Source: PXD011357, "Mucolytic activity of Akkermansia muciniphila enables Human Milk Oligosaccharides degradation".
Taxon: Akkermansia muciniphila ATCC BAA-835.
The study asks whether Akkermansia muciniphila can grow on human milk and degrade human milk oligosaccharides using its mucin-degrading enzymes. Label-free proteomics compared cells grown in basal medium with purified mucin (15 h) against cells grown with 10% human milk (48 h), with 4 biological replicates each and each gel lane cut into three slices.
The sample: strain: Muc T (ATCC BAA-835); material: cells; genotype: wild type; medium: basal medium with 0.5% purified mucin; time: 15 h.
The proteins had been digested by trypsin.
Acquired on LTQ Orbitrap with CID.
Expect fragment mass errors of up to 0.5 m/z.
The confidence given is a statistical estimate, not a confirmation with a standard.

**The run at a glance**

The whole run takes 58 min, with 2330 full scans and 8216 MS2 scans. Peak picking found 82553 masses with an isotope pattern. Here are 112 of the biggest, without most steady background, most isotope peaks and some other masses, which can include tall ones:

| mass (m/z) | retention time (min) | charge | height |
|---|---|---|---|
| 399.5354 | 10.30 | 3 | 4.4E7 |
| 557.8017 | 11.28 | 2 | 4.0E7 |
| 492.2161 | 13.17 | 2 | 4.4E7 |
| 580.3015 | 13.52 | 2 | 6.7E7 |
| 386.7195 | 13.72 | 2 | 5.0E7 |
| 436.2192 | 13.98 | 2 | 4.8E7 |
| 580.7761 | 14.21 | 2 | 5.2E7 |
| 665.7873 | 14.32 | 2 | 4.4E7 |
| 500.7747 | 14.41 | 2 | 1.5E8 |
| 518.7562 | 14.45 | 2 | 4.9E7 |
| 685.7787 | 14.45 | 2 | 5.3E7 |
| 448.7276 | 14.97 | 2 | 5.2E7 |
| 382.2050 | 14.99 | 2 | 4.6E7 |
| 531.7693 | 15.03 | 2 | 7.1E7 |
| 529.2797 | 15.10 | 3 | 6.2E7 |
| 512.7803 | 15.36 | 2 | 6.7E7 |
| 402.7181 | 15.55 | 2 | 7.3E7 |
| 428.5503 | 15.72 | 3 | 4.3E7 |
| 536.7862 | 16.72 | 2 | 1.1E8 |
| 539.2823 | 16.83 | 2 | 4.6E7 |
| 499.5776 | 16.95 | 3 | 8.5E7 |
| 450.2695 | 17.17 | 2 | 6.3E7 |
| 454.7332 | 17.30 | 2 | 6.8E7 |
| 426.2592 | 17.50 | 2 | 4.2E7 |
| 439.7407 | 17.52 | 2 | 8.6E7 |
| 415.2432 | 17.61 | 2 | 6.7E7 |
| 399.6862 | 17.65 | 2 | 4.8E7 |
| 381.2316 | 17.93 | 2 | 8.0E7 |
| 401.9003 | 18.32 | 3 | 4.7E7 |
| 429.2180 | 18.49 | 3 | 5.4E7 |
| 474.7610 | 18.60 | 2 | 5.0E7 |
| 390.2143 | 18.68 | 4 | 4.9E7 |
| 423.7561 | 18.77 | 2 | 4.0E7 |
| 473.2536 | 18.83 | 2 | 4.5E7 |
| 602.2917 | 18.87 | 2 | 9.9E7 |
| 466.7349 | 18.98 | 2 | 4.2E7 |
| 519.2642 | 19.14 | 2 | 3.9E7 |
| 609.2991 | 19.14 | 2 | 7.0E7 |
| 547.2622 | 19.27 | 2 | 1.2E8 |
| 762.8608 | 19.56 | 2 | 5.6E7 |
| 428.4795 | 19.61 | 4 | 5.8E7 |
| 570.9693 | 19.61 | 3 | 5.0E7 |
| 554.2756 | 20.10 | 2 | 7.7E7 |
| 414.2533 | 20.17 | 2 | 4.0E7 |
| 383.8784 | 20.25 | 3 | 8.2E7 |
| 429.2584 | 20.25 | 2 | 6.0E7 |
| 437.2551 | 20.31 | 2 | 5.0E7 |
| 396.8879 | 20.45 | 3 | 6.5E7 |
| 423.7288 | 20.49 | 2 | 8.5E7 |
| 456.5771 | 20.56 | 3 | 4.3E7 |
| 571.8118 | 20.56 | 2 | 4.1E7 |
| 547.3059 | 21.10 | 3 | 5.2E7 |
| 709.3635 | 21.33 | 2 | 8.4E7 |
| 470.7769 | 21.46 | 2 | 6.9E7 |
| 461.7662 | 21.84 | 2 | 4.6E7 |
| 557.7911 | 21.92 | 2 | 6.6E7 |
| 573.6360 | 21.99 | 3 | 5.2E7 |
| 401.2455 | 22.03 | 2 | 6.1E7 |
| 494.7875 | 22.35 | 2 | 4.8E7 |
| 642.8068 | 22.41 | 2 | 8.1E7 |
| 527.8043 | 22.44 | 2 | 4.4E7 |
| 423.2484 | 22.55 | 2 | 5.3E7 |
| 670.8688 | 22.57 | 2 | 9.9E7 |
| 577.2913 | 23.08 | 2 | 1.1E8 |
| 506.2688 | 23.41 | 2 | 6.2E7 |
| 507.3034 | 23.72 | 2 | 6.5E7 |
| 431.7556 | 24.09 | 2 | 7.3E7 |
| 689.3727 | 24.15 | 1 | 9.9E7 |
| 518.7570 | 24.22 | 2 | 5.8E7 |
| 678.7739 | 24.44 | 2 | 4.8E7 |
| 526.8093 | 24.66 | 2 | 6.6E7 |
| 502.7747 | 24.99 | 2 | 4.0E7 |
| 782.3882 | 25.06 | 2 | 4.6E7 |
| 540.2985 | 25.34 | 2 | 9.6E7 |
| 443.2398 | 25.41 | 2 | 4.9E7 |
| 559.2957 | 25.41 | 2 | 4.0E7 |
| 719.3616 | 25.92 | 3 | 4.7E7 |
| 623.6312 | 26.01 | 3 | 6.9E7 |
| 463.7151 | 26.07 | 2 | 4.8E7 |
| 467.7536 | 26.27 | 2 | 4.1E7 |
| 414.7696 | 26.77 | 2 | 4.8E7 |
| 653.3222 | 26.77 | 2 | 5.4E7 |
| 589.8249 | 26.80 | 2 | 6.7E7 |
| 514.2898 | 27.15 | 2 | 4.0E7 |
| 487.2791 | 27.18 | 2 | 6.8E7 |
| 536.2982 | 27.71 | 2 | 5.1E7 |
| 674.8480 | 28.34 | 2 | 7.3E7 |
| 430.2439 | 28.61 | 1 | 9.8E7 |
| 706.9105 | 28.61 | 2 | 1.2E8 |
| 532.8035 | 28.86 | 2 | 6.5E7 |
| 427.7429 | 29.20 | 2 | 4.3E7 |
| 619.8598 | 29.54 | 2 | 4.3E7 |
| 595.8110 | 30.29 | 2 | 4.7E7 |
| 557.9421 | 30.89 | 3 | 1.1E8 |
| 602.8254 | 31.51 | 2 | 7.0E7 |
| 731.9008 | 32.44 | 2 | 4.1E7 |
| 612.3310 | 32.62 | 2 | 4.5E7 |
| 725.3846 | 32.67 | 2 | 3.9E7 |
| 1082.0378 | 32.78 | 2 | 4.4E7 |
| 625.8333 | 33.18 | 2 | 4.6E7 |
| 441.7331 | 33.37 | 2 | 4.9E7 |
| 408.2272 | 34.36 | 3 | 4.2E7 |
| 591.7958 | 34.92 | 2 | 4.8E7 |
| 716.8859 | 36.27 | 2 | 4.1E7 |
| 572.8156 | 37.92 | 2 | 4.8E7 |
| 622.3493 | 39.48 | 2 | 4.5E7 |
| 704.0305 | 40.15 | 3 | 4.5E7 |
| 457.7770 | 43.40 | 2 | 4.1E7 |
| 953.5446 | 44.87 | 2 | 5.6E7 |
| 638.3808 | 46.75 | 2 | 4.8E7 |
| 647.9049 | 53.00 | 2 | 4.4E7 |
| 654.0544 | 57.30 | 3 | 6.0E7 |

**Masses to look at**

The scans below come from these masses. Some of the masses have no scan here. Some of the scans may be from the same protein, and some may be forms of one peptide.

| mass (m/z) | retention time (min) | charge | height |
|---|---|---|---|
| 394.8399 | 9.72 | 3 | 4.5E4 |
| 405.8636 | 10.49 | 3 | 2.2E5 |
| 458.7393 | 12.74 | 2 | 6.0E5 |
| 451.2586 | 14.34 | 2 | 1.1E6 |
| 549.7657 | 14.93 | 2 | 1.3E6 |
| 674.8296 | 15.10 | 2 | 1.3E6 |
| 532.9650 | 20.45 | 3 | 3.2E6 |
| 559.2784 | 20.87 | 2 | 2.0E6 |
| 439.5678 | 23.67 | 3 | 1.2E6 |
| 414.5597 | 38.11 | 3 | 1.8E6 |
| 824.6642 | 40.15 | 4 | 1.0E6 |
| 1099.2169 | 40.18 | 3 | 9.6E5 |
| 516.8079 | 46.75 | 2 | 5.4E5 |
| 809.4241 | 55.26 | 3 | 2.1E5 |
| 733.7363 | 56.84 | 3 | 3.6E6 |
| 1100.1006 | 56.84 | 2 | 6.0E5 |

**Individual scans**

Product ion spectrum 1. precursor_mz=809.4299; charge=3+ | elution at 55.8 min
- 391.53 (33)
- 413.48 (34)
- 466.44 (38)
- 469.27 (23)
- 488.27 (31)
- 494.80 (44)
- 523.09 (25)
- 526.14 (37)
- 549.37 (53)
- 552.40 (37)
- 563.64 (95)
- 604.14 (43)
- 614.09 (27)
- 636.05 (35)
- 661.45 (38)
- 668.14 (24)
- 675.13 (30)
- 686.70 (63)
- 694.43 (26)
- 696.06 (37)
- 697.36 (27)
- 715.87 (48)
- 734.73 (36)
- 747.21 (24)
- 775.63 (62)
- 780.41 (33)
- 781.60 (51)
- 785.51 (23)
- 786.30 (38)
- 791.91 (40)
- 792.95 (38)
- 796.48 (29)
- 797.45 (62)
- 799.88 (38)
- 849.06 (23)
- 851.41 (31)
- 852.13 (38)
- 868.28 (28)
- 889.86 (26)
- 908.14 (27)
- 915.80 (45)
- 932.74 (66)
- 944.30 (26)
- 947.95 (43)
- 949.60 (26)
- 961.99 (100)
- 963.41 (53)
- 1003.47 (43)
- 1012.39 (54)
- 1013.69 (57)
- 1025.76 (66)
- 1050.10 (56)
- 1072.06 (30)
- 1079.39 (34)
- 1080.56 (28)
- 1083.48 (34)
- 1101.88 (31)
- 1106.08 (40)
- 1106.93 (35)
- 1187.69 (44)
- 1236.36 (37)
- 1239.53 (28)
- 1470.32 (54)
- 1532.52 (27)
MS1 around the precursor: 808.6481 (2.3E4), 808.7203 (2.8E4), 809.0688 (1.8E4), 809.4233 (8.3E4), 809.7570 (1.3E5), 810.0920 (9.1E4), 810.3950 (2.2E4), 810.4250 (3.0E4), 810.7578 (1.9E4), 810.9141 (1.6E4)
Ion assignments: none
Peptide: none found

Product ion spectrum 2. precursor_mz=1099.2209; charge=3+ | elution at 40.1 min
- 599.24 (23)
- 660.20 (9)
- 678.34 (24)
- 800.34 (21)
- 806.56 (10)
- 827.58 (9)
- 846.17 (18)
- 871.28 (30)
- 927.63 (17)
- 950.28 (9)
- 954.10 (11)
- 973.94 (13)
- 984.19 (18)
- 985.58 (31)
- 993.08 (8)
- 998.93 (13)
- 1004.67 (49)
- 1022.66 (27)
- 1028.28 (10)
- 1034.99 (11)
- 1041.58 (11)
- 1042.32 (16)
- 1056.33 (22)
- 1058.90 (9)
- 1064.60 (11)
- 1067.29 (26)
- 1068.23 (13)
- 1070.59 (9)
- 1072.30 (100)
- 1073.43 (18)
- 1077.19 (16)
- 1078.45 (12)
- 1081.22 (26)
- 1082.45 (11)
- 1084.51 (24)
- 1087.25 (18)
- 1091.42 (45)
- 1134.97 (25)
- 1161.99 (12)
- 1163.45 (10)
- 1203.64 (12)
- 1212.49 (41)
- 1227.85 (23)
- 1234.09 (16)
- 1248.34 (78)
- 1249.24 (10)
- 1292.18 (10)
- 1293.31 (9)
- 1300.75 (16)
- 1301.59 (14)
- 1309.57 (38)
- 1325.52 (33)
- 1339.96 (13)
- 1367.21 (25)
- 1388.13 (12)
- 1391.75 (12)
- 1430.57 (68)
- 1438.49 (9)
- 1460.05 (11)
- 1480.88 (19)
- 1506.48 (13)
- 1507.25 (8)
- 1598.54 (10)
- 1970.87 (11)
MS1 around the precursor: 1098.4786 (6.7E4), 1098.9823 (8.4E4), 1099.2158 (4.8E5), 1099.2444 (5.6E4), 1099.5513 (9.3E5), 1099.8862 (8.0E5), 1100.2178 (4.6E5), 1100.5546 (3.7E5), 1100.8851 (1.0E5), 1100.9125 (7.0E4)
Ion assignments: 599.24 y4 | 800.34 y6 | 871.28 y7 | 1091.42 y9 | 1325.52 y11 | 1438.49 y12 | 1041.58 y19++ | 1309.57 y25++ | 678.34 b7 | 1248.34 b26++ | 1292.18 b27++ | 1430.57 b29++ | 1300.75 y25-H2O++
Peptide: IVAPTPVPAPVATSSPLSGDIYAGYASNYTC(+57.02)R
Reliability: good, 90%

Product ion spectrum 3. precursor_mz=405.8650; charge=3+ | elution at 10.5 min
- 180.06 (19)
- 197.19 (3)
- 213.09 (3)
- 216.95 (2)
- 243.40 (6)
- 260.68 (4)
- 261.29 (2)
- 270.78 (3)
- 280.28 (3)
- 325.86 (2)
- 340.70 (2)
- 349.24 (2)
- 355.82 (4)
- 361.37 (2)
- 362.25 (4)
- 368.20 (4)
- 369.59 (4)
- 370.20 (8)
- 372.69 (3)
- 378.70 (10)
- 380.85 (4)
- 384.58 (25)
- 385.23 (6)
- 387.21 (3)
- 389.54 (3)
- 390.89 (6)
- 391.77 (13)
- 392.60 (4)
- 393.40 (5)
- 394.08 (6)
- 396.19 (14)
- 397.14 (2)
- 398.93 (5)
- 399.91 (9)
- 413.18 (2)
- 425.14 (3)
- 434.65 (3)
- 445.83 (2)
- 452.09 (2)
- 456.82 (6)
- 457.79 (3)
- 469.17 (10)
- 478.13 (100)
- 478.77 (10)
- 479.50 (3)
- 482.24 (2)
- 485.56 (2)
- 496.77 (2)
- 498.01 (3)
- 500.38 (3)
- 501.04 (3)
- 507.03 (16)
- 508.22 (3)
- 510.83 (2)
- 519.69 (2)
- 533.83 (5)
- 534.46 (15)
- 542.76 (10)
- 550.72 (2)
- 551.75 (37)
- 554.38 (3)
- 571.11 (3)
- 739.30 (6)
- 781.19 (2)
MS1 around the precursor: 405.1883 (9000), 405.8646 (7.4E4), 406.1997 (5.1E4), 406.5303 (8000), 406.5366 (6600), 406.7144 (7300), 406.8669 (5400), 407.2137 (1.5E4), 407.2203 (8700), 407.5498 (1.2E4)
Ion assignments: 425.14 y3 | 739.30 y6 | 370.20 y6++ | 434.65 y7++ | 478.13 y8++ | 551.75 y9++ | 396.19 b7++ | 469.17 y8-H2O++ | 542.76 y9-H2O++ | 399.91 prec-H2O+++
Peptide: LM(+15.99)SEGQEHLR
Reliability: tentative, 50%
Runners-up: IM(+15.99)SEGQEHLR, tentative, 50%

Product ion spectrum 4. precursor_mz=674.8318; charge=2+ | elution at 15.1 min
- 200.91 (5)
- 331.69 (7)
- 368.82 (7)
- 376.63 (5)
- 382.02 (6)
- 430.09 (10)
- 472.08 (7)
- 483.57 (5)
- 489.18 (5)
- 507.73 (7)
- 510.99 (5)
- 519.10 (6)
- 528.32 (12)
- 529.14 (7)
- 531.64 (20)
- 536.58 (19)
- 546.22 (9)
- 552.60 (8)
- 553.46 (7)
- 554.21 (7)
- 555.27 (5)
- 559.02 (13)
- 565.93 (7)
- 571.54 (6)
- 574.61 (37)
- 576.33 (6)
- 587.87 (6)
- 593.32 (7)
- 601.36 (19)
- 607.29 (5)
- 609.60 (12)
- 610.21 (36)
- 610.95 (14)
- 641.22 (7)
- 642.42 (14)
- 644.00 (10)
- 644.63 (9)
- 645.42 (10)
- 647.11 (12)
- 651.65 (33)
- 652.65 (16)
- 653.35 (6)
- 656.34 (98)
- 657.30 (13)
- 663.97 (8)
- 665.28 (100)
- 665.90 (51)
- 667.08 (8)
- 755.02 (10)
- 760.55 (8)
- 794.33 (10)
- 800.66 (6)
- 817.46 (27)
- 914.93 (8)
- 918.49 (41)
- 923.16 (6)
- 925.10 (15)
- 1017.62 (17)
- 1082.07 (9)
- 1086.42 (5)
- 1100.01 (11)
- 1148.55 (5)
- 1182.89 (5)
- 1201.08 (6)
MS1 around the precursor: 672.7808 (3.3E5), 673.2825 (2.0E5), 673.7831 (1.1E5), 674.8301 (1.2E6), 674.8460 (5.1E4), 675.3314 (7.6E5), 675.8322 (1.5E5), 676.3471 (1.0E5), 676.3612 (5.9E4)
Ion assignments: 645.42 y6 | 760.55 y7 | 817.46 y8 | 918.49 y9 | 1017.62 y10 | 1148.55 y11 | 574.61 y11++ | 665.90 prec-H2O++
Peptide: TVMVTGDNPSTAR
Reliability: firm, 99%

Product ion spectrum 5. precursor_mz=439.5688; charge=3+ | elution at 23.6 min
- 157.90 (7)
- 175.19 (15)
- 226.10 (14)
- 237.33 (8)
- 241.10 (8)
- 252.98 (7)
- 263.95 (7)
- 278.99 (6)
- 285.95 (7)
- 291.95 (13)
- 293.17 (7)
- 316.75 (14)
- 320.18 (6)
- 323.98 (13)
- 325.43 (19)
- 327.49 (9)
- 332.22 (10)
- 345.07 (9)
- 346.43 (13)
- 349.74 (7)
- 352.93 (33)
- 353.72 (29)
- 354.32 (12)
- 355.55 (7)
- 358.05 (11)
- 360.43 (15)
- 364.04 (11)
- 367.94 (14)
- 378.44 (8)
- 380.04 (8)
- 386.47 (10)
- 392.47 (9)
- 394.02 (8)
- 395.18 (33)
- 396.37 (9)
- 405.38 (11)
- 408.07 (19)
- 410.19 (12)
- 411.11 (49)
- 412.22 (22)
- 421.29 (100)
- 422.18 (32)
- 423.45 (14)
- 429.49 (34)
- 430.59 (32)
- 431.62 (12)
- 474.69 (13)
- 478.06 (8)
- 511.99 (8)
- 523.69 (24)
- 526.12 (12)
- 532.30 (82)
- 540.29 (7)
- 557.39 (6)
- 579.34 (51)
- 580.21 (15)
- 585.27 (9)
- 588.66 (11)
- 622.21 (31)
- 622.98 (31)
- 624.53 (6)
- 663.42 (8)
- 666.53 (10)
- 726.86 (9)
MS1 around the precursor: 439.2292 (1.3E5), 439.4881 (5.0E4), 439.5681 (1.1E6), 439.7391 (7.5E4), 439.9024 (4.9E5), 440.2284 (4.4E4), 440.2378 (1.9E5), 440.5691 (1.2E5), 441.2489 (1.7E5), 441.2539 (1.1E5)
Ion assignments: 175.19 y1
Peptide: ASLDSPENSKLR
Reliability: fair, 80%

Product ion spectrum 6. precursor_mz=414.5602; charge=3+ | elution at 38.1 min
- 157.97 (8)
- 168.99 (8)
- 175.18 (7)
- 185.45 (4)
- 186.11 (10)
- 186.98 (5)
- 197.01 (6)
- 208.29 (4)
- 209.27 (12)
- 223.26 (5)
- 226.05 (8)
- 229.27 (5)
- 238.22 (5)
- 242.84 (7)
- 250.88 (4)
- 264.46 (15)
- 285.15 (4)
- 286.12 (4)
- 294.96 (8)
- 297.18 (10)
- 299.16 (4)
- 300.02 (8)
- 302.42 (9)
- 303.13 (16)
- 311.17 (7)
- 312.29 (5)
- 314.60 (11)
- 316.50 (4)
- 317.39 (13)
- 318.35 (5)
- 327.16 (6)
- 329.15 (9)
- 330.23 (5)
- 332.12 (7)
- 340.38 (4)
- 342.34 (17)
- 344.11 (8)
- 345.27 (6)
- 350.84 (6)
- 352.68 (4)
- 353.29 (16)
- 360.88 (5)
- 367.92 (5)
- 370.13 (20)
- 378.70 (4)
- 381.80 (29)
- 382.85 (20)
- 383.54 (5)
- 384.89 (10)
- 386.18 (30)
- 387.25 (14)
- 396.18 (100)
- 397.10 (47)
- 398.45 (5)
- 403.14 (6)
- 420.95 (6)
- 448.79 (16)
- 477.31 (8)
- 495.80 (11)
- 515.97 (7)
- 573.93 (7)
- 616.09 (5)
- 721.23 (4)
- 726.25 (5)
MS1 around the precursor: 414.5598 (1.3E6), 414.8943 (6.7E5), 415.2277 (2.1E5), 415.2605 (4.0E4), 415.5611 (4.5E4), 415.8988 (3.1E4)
Ion assignments: none
Peptide: unassigned

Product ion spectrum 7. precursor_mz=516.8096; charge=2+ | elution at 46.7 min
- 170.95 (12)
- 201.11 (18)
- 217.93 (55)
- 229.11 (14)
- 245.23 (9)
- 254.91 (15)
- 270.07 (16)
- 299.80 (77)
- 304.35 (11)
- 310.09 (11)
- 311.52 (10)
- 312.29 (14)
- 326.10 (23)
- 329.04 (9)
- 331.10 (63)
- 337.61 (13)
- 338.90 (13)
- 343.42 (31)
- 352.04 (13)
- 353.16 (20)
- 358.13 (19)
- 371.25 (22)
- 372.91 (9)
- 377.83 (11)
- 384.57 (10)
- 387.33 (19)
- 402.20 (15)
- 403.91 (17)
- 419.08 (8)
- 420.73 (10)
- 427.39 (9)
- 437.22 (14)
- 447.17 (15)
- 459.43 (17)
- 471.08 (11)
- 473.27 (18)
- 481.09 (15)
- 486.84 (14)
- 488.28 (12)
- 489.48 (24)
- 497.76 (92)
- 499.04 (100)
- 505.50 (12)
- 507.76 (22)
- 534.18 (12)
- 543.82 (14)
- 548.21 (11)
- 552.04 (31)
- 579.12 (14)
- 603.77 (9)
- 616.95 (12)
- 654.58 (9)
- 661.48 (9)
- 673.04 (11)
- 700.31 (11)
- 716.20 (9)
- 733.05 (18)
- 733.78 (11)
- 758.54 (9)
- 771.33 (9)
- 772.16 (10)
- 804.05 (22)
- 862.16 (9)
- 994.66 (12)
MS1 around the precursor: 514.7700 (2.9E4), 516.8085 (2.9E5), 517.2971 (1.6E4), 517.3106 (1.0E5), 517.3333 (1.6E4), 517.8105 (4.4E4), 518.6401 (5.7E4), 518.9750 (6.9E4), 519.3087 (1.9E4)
Ion assignments: 733.05 y7 | 804.05 y8 | 299.80 b3 | 673.04 b6 | 772.16 b7 | 507.76 prec-H2O++
Peptide: DLAFLLVGGK
Reliability: firm, 98%

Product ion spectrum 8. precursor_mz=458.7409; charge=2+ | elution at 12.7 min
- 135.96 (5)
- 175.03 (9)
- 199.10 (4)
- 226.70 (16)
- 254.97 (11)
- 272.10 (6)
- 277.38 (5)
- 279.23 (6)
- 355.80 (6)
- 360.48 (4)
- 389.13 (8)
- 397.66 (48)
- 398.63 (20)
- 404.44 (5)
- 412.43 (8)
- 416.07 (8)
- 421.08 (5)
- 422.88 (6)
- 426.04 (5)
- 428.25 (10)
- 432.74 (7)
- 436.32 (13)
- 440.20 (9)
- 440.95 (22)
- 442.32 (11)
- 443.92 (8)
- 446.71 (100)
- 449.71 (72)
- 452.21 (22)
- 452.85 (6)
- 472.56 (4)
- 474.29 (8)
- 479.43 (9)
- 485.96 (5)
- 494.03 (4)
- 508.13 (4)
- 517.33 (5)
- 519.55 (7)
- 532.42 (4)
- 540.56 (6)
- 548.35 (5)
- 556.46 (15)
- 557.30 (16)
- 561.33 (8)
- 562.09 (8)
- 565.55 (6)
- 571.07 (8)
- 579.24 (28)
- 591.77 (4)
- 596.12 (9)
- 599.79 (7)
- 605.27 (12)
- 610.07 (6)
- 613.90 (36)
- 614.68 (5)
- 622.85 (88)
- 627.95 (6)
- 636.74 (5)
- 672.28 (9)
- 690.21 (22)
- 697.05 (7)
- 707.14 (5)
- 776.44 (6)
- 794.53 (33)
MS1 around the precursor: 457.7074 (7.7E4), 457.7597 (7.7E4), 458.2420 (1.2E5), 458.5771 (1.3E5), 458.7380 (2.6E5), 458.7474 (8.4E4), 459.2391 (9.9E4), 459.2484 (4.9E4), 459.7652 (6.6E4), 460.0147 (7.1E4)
Ion assignments: 175.03 y1 | 561.33 y5 | 690.21 y6 | 428.25 y4-H2O | 672.28 y6-H2O | 199.10 a2 | 449.71 prec-H2O++
Peptide: LIEDEAAR
Reliability: good, 95%

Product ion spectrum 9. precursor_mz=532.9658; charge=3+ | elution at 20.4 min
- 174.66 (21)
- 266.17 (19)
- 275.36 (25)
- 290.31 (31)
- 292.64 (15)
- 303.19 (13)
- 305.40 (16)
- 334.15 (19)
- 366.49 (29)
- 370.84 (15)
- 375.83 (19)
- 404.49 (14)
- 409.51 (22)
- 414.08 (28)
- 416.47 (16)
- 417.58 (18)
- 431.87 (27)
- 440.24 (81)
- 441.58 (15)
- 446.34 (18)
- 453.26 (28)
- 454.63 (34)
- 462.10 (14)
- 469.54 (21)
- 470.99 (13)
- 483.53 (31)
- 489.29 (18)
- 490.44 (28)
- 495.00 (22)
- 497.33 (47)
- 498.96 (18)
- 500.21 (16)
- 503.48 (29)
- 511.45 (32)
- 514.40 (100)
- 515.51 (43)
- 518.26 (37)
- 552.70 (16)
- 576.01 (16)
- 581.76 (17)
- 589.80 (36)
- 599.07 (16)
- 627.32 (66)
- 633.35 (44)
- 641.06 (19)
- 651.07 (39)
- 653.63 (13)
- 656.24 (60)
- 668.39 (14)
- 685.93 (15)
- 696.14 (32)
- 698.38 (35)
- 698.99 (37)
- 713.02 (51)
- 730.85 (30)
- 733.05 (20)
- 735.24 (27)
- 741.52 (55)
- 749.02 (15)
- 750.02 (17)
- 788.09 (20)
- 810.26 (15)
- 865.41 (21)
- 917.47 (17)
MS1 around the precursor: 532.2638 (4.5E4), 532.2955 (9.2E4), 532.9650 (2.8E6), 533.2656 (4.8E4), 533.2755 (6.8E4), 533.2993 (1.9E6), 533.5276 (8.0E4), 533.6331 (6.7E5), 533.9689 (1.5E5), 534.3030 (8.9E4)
Ion assignments: none
Peptide: no peptide assigned

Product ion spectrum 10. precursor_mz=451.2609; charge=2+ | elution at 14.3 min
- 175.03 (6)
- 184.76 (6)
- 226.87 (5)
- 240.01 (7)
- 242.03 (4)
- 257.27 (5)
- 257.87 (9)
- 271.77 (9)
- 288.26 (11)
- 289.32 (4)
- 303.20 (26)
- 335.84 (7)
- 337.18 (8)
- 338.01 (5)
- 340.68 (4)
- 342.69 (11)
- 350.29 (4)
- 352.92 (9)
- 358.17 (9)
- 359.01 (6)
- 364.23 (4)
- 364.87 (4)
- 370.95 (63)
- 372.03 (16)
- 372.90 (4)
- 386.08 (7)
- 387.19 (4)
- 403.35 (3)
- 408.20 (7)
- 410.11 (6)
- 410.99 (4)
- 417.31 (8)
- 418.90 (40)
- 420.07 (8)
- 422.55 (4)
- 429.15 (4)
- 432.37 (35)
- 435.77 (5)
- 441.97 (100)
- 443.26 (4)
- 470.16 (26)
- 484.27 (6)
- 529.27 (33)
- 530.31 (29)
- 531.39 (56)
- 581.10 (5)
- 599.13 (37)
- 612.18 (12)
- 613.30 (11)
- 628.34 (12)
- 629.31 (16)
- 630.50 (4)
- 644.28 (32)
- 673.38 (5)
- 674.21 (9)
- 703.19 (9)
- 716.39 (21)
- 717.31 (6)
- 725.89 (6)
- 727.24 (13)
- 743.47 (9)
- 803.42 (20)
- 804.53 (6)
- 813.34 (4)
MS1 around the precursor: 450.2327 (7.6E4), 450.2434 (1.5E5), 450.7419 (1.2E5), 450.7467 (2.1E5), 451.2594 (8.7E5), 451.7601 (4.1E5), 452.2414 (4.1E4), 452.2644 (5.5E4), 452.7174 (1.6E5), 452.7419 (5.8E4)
Ion assignments: 175.03 y1 | 303.20 y3 | 432.37 y4 | 531.39 y5 | 644.28 y6 | 743.47 y7 | 257.87 b3 | 370.95 b4 | 470.16 b5 | 599.13 b6 | 727.24 b8 | 240.01 b3-H2O | 441.97 prec-H2O++ | 372.03 b4 M+1
Peptide: GTVIVEGAR
Reliability: firm, 99%

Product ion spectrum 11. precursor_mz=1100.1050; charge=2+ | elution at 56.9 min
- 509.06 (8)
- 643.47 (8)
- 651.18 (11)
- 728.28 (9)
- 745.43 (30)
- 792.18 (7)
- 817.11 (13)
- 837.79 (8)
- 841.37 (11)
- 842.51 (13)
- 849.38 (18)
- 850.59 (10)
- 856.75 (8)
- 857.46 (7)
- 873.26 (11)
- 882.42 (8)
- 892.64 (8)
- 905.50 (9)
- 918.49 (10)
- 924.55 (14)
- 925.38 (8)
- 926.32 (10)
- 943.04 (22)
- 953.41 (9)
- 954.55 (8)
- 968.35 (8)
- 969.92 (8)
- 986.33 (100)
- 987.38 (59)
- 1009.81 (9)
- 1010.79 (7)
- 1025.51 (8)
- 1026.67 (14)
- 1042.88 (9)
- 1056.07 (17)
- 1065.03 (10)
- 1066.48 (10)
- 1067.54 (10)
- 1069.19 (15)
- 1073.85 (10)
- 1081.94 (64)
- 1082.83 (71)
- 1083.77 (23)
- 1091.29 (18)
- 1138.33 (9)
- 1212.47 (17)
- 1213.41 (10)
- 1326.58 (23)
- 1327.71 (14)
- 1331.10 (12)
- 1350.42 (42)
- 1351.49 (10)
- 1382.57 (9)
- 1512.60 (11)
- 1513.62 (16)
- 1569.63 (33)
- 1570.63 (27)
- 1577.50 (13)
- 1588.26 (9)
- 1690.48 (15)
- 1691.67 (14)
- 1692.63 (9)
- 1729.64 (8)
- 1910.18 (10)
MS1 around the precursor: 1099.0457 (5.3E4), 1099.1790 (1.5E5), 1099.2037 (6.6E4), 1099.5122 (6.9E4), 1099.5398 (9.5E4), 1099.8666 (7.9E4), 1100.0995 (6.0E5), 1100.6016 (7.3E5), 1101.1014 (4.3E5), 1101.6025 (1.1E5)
Ion assignments: 509.06 y5 | 792.18 y8 | 849.38 y9 | 986.33 y10 | 1212.47 y12 | 1326.58 y13 | 1512.60 y14 | 1569.63 y15 | 892.64 y17++ | 943.04 y18++ | 1042.88 y20++ | 873.26 b8 | 1350.42 b12 | 1577.50 b15 | 968.35 y10-H2O | 1729.64 b17-H2O | 1327.71 y13 M+1 | 1351.49 b12 M+1 | 1570.63 y15 M+1
Peptide: NLSTTLGWNLIHGGLLGSFAK
Reliability: firm, 99%

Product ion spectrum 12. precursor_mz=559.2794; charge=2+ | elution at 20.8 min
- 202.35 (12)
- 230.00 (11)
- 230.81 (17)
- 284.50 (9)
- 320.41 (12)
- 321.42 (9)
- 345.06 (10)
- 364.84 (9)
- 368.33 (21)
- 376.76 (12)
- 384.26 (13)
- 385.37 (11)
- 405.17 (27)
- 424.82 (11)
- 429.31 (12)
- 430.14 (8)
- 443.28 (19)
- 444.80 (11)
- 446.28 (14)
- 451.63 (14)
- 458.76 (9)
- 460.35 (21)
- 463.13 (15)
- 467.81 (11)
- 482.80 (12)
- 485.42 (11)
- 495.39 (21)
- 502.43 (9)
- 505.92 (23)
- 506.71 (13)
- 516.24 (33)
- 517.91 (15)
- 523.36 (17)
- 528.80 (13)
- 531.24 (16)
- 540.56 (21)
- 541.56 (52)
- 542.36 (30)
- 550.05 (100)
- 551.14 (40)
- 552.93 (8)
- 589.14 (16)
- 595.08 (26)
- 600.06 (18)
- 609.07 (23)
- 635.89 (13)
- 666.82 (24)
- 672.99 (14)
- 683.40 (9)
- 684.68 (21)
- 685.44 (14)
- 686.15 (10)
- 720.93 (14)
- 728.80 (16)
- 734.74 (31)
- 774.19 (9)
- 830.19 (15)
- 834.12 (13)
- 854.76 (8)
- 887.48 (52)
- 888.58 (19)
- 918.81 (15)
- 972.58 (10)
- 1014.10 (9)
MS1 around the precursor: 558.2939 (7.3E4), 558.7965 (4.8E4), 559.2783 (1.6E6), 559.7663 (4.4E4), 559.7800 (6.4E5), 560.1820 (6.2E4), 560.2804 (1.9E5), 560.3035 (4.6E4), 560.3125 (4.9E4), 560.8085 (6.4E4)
Ion assignments: 887.48 y8 | 589.14 b5 | 830.19 b8 | 345.06 b3 or y3 | 550.05 prec-H2O++ | 888.58 y8 M+1
Peptide: TENEDALGLR
Reliability: good, 90%

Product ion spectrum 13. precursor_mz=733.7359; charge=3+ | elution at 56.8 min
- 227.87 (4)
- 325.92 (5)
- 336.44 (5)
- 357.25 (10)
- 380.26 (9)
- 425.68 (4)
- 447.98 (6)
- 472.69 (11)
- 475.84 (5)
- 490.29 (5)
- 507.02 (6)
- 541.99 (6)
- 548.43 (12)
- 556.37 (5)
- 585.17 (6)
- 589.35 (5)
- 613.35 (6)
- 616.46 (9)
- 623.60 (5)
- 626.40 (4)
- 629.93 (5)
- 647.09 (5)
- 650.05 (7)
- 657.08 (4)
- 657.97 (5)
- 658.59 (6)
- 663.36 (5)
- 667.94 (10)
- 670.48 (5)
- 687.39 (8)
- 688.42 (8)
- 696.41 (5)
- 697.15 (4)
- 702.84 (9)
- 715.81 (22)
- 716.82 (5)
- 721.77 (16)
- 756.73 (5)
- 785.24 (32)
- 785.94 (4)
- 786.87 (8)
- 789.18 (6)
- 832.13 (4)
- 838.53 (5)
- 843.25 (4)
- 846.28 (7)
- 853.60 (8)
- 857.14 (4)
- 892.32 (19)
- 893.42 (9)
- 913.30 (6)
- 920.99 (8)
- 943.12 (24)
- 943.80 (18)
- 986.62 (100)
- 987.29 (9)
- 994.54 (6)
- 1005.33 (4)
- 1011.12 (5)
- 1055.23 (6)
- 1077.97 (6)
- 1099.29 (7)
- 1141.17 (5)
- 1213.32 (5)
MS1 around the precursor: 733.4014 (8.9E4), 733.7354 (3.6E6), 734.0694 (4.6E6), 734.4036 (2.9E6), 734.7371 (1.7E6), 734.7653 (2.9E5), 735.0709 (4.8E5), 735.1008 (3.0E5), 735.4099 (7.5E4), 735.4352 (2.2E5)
Ion assignments: 785.24 y15++ | 892.32 y17++ | 943.12 y18++ | 687.39 b7 | 987.29 b9 | 986.62 y19++ or y10
Peptide: NLSTTLGWNLIHGGLLGSFAK
Reliability: firm, 99%

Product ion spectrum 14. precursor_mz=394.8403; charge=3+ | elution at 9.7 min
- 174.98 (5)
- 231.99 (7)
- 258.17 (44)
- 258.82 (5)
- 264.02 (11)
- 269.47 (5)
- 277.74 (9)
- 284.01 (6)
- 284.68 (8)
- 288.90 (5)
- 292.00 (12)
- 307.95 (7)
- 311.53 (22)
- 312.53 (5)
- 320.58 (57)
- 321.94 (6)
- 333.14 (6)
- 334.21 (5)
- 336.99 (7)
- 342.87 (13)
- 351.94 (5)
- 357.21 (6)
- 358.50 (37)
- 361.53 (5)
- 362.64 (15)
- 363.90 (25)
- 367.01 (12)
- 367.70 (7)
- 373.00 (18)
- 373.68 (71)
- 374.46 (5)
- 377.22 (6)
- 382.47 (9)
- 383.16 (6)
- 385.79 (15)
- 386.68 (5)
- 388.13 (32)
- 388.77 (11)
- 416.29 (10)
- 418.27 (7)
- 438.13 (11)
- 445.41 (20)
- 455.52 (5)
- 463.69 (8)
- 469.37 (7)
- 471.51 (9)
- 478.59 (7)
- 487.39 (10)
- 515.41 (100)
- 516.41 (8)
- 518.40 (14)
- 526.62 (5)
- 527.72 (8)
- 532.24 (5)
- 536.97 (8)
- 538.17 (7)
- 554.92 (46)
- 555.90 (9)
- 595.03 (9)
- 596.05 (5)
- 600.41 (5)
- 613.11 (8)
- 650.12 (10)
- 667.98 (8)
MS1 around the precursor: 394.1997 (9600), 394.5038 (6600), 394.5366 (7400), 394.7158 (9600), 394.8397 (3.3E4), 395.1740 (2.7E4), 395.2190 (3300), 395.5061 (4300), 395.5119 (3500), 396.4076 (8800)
Ion assignments: 418.27 y3 | 515.41 y4 | 258.17 y4++ | 358.50 y6++ | 438.13 y7++ | 518.40 y8++ | 307.95 b2 | 554.92 b4 | 516.41 y4 M+1 | 555.90 b4 M+1
Peptide: M(+15.99)C(+57.02)C(+57.02)SIPDRK
Reliability: firm, 98%

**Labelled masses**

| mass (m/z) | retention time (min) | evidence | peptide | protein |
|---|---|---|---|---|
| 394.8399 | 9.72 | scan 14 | M(+15.99)C(+57.02)C(+57.02)SIPDRK | non-specific serine/threonine protein kinase (B2UKX1) |
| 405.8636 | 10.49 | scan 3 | LM(+15.99)SEGQEHLR (I or L uncertain) | non-specific serine/threonine protein kinase (B2UKX1) |
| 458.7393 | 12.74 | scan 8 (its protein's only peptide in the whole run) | LIEDEAAR | Cytidyltransferase-related domain protein (B2UMK9) (rests on one peptide) |
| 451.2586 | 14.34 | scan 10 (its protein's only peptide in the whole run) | GTVIVEGAR | rplX (rests on one peptide) |
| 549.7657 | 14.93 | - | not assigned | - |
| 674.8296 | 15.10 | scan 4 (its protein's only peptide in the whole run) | TVMVTGDNPSTAR | kdpB (rests on one peptide) |
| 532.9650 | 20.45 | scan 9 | not assigned | - |
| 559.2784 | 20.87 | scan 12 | TENEDALGLR | non-specific serine/threonine protein kinase (B2UKX1) |
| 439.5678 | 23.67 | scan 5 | ASLDSPENSKLR (uncertain) | non-specific serine/threonine protein kinase (B2UKX1), if the peptide is right |
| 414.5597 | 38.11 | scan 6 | not assigned | - |
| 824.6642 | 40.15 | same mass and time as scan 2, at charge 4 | IVAPTPVPAPVATSSPLSGDIYAGYASNYTC(+57.02)R | Uncharacterized protein (B2UNG1) |
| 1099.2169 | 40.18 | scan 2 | IVAPTPVPAPVATSSPLSGDIYAGYASNYTC(+57.02)R | Uncharacterized protein (B2UNG1) |
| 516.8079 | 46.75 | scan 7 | DLAFLLVGGK | non-specific serine/threonine protein kinase (B2UKX1) |
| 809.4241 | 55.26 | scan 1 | not assigned | - |
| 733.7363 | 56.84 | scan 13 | NLSTTLGWNLIHGGLLGSFAK | Uncharacterized protein (B2UNG1) |
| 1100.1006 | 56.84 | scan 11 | NLSTTLGWNLIHGGLLGSFAK | Uncharacterized protein (B2UNG1) |

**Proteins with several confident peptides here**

- Scans 2, 11 and 13: 2 peptides of Uncharacterized protein (Amuc_0435, B2UNG1). These scans cover residues 28-59 and 132-152 of its 294 residues.
- Scans 3, 7, 12 and 14: 4 peptides of non-specific serine/threonine protein kinase (Amuc_1421, B2UKX1). These scans cover residues 364-373, 403-412, 660-669 and 765-773 of its 871 residues. Scan 5 may belong here too.